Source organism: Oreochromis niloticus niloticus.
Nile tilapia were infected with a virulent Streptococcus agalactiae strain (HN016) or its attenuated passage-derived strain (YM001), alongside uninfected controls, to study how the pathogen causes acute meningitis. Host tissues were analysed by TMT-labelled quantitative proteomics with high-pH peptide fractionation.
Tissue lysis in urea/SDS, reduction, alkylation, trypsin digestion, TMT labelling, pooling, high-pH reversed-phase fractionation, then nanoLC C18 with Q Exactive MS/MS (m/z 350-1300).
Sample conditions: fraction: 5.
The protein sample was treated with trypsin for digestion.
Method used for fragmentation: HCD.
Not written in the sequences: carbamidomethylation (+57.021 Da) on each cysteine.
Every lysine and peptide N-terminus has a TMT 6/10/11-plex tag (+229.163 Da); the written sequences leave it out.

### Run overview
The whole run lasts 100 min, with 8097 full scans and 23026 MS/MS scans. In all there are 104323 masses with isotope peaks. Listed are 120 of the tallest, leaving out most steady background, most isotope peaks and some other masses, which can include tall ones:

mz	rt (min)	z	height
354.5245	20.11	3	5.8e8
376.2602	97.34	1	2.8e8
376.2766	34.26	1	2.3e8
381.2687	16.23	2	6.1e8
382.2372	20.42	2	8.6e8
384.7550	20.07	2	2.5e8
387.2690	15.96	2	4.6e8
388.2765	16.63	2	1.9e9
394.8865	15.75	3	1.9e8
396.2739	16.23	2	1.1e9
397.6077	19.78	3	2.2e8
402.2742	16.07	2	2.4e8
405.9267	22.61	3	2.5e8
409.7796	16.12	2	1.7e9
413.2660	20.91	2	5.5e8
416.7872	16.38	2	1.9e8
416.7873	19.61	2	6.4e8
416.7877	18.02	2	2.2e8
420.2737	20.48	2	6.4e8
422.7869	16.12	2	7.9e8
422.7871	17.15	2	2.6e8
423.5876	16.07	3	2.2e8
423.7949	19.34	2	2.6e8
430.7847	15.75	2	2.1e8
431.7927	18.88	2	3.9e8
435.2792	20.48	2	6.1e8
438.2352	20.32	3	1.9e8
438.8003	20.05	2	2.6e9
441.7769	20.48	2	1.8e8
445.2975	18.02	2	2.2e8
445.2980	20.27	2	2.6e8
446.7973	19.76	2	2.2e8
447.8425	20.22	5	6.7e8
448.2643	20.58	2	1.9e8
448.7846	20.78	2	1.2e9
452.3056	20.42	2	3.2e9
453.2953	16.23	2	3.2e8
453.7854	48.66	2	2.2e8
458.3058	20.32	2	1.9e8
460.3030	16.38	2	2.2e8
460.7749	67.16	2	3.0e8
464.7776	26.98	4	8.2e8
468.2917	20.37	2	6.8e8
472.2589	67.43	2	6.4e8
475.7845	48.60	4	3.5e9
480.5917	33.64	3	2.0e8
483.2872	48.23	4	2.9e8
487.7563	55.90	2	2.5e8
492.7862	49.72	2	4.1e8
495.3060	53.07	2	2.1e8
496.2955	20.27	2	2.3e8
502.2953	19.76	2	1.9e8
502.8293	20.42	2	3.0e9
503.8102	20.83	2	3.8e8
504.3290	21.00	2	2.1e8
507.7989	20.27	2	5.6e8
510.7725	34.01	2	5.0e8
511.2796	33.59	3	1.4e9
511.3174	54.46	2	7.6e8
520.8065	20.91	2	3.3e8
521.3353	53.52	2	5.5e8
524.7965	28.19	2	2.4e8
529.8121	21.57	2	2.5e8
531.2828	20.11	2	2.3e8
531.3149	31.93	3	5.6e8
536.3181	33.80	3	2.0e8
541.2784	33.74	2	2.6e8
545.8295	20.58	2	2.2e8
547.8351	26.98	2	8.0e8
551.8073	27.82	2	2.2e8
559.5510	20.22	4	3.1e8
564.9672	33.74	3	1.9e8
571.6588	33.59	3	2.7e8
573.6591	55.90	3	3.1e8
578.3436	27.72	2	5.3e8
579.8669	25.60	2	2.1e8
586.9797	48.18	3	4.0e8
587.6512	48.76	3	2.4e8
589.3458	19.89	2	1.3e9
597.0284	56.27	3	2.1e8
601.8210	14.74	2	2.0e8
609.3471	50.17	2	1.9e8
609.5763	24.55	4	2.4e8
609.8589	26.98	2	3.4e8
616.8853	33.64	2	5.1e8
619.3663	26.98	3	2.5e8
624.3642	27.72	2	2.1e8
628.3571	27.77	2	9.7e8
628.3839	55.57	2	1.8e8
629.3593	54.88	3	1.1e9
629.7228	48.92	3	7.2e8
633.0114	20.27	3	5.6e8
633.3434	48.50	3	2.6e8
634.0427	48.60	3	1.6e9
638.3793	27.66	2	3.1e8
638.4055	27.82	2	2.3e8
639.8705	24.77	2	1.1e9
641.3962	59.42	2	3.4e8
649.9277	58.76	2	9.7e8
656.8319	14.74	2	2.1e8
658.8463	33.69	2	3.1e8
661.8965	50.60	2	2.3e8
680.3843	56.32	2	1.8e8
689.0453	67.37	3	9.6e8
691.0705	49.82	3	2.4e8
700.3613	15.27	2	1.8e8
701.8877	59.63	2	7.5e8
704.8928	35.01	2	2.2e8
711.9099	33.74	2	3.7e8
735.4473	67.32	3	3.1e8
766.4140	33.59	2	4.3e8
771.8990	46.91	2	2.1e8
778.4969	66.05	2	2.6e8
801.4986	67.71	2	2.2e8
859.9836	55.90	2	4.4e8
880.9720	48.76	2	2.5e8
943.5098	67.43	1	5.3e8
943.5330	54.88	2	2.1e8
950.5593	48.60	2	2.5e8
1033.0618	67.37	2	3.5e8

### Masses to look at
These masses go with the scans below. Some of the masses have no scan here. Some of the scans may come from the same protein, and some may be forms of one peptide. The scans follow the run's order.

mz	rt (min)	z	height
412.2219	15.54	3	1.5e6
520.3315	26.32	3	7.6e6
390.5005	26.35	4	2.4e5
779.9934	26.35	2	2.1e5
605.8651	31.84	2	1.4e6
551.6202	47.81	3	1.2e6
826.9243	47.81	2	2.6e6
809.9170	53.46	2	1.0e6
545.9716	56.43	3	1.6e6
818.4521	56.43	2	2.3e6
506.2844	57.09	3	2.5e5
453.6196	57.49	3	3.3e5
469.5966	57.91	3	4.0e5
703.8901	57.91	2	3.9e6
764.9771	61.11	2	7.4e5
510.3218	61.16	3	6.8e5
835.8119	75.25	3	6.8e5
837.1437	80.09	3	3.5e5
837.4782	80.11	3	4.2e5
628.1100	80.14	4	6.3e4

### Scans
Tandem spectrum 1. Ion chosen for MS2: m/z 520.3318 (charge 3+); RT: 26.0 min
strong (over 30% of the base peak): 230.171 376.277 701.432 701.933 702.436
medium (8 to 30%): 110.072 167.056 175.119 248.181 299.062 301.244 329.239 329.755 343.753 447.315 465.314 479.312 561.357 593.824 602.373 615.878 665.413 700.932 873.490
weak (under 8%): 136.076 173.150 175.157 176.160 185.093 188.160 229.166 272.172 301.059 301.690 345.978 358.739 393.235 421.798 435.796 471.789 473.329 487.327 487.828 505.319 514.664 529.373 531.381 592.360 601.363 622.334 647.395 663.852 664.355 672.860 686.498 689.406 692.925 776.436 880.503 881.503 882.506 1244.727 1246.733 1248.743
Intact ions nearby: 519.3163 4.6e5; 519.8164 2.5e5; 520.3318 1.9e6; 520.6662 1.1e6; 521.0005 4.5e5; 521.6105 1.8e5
Assignment: VKPSSPEK
Match confidence: high, 99%
Assignments:
230.171,intact tag
376.277,y1
873.490,y6
602.373,y3
343.753,b2 2+
329.239,b1
615.878,y7 2+
479.312,b5 2+
301.244,a1
435.796,b4 2+
689.406,y4
505.319,y2
686.498,b2
301.690,y3 2+
592.360,b7 2+
776.436,y5

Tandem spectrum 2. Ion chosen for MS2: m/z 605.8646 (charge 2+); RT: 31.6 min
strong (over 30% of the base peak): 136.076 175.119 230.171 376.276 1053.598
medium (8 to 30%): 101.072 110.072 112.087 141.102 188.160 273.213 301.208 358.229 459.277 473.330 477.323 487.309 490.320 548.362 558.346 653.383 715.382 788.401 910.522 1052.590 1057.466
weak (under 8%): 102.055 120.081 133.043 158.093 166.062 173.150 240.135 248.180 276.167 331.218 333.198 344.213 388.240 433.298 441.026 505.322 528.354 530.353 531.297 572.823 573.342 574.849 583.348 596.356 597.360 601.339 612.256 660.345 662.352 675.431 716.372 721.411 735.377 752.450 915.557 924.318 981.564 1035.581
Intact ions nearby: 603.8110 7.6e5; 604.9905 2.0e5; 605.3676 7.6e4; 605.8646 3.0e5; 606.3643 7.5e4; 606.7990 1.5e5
Assignment: AGTVYGGK
Match confidence: high, 99%
Assignments:
230.171,intact tag
136.076,imm. Y
376.276,y1
490.320,y3
301.208,b1
558.346,b4
273.213,a1
459.277,b3
358.229,b2
653.383,y4
910.522,y7
433.298,y2
530.353,a4
721.411,b5
752.450,y5

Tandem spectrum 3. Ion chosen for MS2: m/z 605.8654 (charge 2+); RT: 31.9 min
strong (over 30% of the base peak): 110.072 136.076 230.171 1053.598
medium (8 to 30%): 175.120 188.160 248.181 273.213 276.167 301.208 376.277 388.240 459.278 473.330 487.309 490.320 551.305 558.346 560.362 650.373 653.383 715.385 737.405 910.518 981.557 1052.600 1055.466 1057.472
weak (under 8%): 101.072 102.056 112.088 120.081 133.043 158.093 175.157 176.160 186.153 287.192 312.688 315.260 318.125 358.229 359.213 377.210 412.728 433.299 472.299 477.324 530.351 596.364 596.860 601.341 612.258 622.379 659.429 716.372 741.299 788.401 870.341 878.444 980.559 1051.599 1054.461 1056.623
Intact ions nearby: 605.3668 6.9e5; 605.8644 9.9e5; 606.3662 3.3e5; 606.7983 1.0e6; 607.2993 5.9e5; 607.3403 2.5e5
Same precursor as scan 2 and at about the same time. Recurring here: scan 2's b2, b3, b4, y1, y2, y3, y4 and y7.
Assignment: AGTVYGGK
Match confidence: high, 99%
Assignments:
230.171,intact tag
136.076,imm. Y
376.277,y1
490.320,y3
459.278,b3
653.383,y4
558.346,b4
301.208,b1
273.213,a1
910.518,y7
433.299,y2
596.860,parent-H2O 2+
530.351,a4
358.229,b2

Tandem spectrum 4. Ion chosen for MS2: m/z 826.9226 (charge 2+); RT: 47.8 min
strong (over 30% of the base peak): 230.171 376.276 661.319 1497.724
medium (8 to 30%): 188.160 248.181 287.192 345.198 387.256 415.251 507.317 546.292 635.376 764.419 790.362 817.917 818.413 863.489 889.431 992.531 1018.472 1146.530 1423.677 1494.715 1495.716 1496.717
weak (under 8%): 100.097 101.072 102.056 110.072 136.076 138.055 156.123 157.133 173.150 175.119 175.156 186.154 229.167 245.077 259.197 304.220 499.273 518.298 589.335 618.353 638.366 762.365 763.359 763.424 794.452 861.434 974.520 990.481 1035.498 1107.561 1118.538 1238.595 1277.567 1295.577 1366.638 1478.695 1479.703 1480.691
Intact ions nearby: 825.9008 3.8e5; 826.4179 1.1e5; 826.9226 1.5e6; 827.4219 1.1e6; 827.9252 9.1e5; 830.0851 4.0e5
Assignment: GQMDEVEQMK
Match confidence: high, 99%
Assignments:
230.171,intact tag
661.319,b4
376.276,y1
790.362,b5
415.251,b2
1018.472,b7
507.317,y2
635.376,y3
818.413,parent-NH3 2+
1146.530,b8
764.419,y4
889.431,b6
992.531,y6
287.192,b1
863.489,y5
387.256,a2
546.292,b3
817.917,parent-H2O 2+
1277.567,b9
762.365,a5
1107.561,y7
1238.595,y8
861.434,a6
259.197,a1
974.520,y6-H2O
518.298,a3
101.072,imm. Q
990.481,a7
618.353,y3-NH3
1118.538,a8
102.056,imm. E
245.077,int DE

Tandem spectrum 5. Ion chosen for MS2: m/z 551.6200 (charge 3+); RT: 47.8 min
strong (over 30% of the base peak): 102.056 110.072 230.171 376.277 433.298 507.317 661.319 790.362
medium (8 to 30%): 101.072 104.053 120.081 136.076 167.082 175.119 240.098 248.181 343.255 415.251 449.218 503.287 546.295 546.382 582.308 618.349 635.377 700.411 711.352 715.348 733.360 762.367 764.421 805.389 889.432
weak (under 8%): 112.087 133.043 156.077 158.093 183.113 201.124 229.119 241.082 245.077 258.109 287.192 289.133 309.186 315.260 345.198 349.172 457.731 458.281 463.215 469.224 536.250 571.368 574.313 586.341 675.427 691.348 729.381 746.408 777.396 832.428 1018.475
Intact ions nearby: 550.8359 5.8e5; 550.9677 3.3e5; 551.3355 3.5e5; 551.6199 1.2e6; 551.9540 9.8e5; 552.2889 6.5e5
The same neutral mass as scan 4, at another charge and at about the same time. Shared peaks include scan 4's b4, b5, b6, b7, y1, y2, y3 and y4.
Assignment: GQMDEVEQMK
Match confidence: high, 99%
Assignments:
376.277,y1
790.362,b5
230.171,intact tag
102.056,imm. E
661.319,b4
507.317,y2
104.053,imm. M
415.251,b2
635.377,y3
101.072,imm. Q
762.367,a5
764.421,y4
618.349,y3-NH3
889.432,b6
546.295,b3
1018.475,b7
287.192,b1
746.408,y4-H2O

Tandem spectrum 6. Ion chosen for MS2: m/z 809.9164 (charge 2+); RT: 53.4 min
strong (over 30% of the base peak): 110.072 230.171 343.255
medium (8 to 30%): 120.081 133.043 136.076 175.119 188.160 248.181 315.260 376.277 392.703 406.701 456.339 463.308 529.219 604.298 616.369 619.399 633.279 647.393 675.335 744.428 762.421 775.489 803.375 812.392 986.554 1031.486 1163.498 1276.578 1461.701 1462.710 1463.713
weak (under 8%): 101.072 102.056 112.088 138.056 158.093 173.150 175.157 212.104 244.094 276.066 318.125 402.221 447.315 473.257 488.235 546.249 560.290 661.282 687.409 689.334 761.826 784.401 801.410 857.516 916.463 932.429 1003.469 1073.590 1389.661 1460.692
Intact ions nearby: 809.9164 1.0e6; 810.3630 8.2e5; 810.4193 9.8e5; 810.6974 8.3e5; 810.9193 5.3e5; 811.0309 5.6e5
Assignment: LLCAGLESPNCR
Match confidence: low, 50%
Close rivals: ILCAGLESPNCR, low, 50%
These differ only by I and L, which have the same mass.
Assignments (best match):
230.171,intact tag
343.255,b1
315.260,a1
633.279,y5
175.119,y1
1276.578,y11
456.339,b2
1163.498,y10
616.369,b3
986.554,b7
133.043,imm. C(cam)
744.428,b5
529.219,y4-NH3
1073.590,b8
932.429,y8
112.088,imm. R-NH3
546.249,y4
801.410,parent-NH3 2+
687.409,b4
318.125,y2-NH3
1003.469,y9
857.516,b6
158.093,y1-NH3
102.056,imm. E

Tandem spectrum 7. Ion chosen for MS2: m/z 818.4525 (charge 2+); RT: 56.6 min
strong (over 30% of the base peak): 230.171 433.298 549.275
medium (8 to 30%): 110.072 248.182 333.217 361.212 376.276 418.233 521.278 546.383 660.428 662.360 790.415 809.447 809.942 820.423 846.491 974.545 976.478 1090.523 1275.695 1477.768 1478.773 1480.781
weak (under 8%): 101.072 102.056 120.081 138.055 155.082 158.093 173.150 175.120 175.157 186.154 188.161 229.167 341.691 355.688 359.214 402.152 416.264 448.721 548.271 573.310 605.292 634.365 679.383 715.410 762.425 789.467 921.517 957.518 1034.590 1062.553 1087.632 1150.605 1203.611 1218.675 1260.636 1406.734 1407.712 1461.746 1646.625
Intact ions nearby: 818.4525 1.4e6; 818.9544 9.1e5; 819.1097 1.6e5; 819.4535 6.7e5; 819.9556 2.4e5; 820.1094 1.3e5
Assignment: MGMLQGENIGK
Match confidence: high, 99%
Assignments:
230.171,intact tag
433.298,y2
549.275,b3
376.276,y1
846.491,y6
361.212,b1
418.233,b2
1090.523,b8
333.217,a1
662.360,b4
660.428,y4
790.415,b5
521.278,a3
1275.695,y10
546.383,y3
809.942,parent-NH3 2+
976.478,b7
974.545,y7
809.447,parent-H2O 2+
1087.632,y8
634.365,a4
1203.611,b9
102.056,imm. E
762.425,a5
1218.675,y9
1260.636,b10
101.072,imm. Q
789.467,y5
957.518,y7-NH3

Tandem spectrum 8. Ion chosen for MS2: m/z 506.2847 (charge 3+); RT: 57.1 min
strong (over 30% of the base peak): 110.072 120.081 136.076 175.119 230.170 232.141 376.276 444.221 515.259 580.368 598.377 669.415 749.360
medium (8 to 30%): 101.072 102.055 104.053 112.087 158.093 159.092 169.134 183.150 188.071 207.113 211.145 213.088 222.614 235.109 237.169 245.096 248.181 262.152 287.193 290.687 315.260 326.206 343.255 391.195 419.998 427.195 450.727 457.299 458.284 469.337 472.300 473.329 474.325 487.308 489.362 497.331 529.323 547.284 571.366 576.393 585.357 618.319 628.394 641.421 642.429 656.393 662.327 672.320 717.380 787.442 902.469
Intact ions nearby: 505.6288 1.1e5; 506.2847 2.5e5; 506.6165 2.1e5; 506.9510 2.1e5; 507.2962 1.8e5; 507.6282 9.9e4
Assignment: GPITAVSFAPDGR
Match confidence: high, 99%
Assignments:
230.170,intact tag
120.081,imm. F
232.141,y2
749.360,y7
669.415,b5
598.377,b4
580.368,b4-H2O
175.119,y1
444.221,y4
515.259,y5
497.331,b3
287.193,b1
158.093,y1-NH3
662.327,y6
112.087,imm. R-NH3
427.195,y4-NH3
469.337,a3
222.614,y4 2+
641.421,a5

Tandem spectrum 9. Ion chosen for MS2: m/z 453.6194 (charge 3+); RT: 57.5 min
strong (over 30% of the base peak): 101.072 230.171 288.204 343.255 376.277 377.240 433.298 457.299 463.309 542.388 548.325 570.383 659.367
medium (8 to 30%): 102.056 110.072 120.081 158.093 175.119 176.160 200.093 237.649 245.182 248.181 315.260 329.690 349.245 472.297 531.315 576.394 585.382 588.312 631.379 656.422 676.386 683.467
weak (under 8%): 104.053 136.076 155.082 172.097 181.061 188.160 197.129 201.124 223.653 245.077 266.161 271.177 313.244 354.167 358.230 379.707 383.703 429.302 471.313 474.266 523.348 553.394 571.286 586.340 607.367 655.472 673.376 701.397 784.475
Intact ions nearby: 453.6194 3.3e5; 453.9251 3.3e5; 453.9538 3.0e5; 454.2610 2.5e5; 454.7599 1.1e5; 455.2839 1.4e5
Assignment: unknown
Some peaks fit a peptide that may have been co-isolated: FPGQLNADLR (3+), giving y1 175.119, y2 288.204, y4 474.266, b3 531.315, y5 588.312, b4 659.367, y6 701.397

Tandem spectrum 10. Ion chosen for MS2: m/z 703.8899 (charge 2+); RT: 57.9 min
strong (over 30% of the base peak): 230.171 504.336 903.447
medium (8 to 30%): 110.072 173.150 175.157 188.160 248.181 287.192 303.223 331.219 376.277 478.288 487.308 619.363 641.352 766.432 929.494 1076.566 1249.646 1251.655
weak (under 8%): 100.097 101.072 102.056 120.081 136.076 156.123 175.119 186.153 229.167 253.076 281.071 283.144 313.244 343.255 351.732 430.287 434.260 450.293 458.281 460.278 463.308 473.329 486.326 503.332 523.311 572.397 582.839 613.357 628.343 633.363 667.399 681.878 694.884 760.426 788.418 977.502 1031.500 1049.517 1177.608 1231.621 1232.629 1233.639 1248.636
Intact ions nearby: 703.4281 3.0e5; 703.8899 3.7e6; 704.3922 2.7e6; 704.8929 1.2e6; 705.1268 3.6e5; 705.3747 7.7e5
Assignment: TFYFDQK
Match confidence: high, 99%
Assignments:
230.171,intact tag
504.336,y2
903.447,b5
331.219,b1
376.277,y1
478.288,b2
641.352,b3
766.432,y4
619.363,y3
303.223,a1
1076.566,y6
929.494,y5
487.308,y2-NH3
136.076,imm. Y
120.081,imm. F
450.293,a2
788.418,b4
613.357,a3
694.884,parent-H2O 2+
1031.500,b6
486.326,y2-H2O
760.426,a4
460.278,b2-H2O
101.072,imm. Q

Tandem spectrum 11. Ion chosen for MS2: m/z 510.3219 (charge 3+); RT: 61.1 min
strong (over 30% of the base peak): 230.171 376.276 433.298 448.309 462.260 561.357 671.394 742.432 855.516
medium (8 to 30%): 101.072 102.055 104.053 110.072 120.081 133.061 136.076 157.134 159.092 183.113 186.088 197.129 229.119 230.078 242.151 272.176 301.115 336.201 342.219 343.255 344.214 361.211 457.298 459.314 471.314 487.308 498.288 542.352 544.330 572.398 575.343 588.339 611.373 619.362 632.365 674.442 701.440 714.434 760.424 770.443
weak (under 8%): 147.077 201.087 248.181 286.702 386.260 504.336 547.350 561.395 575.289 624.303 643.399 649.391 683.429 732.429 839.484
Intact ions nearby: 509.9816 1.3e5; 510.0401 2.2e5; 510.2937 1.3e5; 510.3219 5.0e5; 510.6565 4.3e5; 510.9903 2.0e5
Assignment: LQAEAILQGK
Match confidence: high, 99%
Assignments:
742.432,b5
433.298,y2
230.171,intact tag
671.394,b4
376.276,y1
561.357,y3
855.516,b6
101.072,imm. Q
674.442,y4
544.330,y3-NH3
471.314,b2
542.352,b3
102.055,imm. E
343.255,b1
714.434,a5
643.399,a4

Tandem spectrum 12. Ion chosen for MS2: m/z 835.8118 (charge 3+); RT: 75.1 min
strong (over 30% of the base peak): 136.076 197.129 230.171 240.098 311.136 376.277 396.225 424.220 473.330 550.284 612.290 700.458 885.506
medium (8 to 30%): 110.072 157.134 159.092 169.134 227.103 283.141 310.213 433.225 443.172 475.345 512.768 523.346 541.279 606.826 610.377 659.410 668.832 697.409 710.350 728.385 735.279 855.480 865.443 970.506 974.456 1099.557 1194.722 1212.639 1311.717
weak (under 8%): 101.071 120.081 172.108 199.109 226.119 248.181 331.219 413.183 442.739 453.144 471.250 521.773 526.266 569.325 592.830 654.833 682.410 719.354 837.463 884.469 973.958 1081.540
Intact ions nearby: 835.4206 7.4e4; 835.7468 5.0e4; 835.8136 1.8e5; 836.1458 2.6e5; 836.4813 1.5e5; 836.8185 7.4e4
Assignment: THTLSDGTGLVPVLPEWPK
Match confidence: high, 99%
Assignments:
473.330,y2
376.277,y1
230.171,intact tag
550.284,b9 2+
885.506,y5
541.279,b9-H2O 2+
110.072,imm. H
159.092,imm. W
1099.557,b9
1212.639,b10
512.768,b8-H2O 2+
659.410,y3
1194.722,y8
606.826,b10 2+
310.213,int LVP
1311.717,b11
526.266,int LPEW
521.773,b8 2+
682.410,b4
884.469,b6
442.739,b6 2+
413.183,int PEW
331.219,b1
569.325,b3
471.250,b7 2+

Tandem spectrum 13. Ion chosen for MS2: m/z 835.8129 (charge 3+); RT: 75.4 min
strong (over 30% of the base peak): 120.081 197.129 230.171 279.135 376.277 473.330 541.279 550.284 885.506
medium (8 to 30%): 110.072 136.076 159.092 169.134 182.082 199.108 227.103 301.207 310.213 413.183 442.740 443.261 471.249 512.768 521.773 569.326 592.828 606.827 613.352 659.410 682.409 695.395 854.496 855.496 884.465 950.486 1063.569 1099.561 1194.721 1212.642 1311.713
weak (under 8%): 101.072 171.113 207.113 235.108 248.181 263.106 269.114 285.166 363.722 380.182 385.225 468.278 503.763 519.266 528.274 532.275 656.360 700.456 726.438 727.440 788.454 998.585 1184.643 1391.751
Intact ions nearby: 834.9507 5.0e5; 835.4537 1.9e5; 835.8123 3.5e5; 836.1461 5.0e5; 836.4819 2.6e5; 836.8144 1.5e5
The same precursor as scan 12 and at about the same time. Recurring here: scan 12's b10, b10 2+, b11, y1, y2, y3, y5 and y8.
Assignment: THTLSDGTGLVPVLPEWPK
Match confidence: high, 99%
Assignments:
473.330,y2
550.284,b9 2+
885.506,y5
197.129,int VP
541.279,b9-H2O 2+
376.277,y1
230.171,intact tag
169.134,int VP-CO
659.410,y3
227.103,int PE
1311.713,b11
512.768,b8-H2O 2+
1099.561,b9
1212.642,b10
606.827,b10 2+
1194.721,y8
199.108,int PE-CO
159.092,imm. W
310.213,int LVP
521.773,b8 2+
471.249,b7 2+
682.409,b4
442.740,b6 2+
413.183,int PEW
569.326,b3
884.465,b6
110.072,imm. H
443.261,y5 2+
788.454,y4
468.278,b2
1184.643,a10
656.360,b11 2+
285.166,b3 2+
998.585,y6
171.113,int GL
385.225,b5 2+

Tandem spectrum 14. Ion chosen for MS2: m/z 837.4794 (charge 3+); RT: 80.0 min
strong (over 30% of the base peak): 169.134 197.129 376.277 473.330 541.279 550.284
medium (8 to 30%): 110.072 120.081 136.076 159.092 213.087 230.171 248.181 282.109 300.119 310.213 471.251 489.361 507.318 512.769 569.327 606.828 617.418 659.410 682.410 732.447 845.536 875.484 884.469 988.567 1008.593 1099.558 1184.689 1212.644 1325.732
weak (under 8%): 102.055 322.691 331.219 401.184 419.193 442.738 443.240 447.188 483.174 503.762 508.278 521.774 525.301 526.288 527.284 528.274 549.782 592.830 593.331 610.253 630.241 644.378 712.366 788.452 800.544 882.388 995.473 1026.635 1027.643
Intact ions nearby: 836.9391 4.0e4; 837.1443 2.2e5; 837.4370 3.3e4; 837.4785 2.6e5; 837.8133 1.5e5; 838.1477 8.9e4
Assignment: THTLSDGTGLIPVLSEWPK at M+1
Match confidence: high, 99%
Assignments:
473.330,y2
550.284,b9 2+
376.277,y1
541.279,b9-H2O 2+
169.134,int PV-CO
197.129,int PV
230.171,intact tag
512.769,b8-H2O 2+
659.410,y3
1184.689,y8
1212.644,b10
1325.732,b11
875.484,y5
310.213,int IPV
606.828,b10 2+
1099.558,b9
682.410,b4
110.072,imm. H
884.469,b6
471.251,b7 2+
569.327,b3
159.092,imm. W
988.567,y6
443.240,b6 2+ iso1
442.738,b6 2+
526.288,int PVLSE
788.452,y4
521.774,b8 2+
331.219,b1
102.055,imm. E
712.366,int PVLSEW

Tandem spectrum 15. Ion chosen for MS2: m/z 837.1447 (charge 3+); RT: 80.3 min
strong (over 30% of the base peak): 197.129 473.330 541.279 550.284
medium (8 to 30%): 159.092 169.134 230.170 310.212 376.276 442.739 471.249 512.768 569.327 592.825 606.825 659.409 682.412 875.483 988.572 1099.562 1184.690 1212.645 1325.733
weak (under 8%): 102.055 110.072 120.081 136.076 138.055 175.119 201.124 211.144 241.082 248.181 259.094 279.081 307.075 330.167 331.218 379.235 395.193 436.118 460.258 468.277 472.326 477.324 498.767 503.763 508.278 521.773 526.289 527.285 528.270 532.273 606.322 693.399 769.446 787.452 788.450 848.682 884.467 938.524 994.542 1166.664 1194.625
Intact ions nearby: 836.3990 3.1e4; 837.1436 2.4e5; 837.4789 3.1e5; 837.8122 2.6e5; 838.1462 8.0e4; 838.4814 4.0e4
Assignment: THTLSDGTGLIPVLSEWPK
Match confidence: high, 99%
Assignments:
473.330,y2
550.284,b9 2+
541.279,b9-H2O 2+
197.129,int PV
376.276,y1
169.134,int PV-CO
659.409,y3
1184.690,y8
230.170,intact tag
1212.645,b10
512.768,b8-H2O 2+
875.483,y5
606.825,b10 2+
1325.733,b11
1099.562,b9
310.212,int IPV
988.572,y6
682.412,b4
471.249,b7 2+
159.092,imm. W
442.739,b6 2+
569.327,b3
788.450,y4
468.277,b2
110.072,imm. H
884.467,b6
521.773,b8 2+
102.055,imm. E
526.289,int PVLSE
201.124,int LS
330.167,int LSE
769.446,b5
331.218,b1
211.144,int IP
1194.625,b10-H2O

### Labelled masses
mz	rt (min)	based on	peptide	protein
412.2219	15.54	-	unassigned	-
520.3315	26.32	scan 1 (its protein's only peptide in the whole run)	VKPSSPEK	COPE (rests on one peptide)
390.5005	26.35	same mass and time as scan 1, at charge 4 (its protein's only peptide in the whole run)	VKPSSPEK	COPE (rests on one peptide)
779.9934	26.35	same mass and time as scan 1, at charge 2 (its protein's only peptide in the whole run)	VKPSSPEK	COPE (rests on one peptide)
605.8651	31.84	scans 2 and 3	AGTVYGGK	PRCP
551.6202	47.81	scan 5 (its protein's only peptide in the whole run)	GQMDEVEQMK	HSPBP1 (rests on one peptide)
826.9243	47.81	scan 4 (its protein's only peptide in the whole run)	GQMDEVEQMK	HSPBP1 (rests on one peptide)
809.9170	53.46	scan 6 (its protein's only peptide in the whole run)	LLCAGLESPNCR (I or L uncertain)	B30.2/SPRY domain-containing protein (A0A669BE86) (rests on one peptide)
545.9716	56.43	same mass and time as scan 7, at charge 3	MGMLQGENIGK	PTGR1
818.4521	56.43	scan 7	MGMLQGENIGK	PTGR1
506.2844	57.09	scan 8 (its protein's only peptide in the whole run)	GPITAVSFAPDGR	WDR7 (rests on one peptide)
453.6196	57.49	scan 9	unassigned	-
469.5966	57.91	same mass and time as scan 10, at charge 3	TFYFDQK	PRCP
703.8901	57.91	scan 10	TFYFDQK	PRCP
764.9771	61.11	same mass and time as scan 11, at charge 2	LQAEAILQGK	PIK3R1
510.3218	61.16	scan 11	LQAEAILQGK	PIK3R1
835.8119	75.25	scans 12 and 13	THTLSDGTGLVPVLPEWPK	PTGR1
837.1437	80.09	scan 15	THTLSDGTGLIPVLSEWPK	a variant or close relative of PTGR1
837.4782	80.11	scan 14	THTLSDGTGLIPVLSEWPK at M+1	a variant or close relative of PTGR1
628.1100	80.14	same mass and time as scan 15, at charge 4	THTLSDGTGLIPVLSEWPK	a variant or close relative of PTGR1

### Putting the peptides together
- Scans 2, 3 and 10: 2 peptides of Lysosomal Pro-X carboxypeptidase (PRCP, A0A669EIA6). These scans cover residues 25-31 and 384-391 of its 815 residues.
- Scans 7, 12, 13, 14 and 15: 3 peptides of Prostaglandin reductase 1 (PTGR1, A0A669DZH6) or of its close relatives.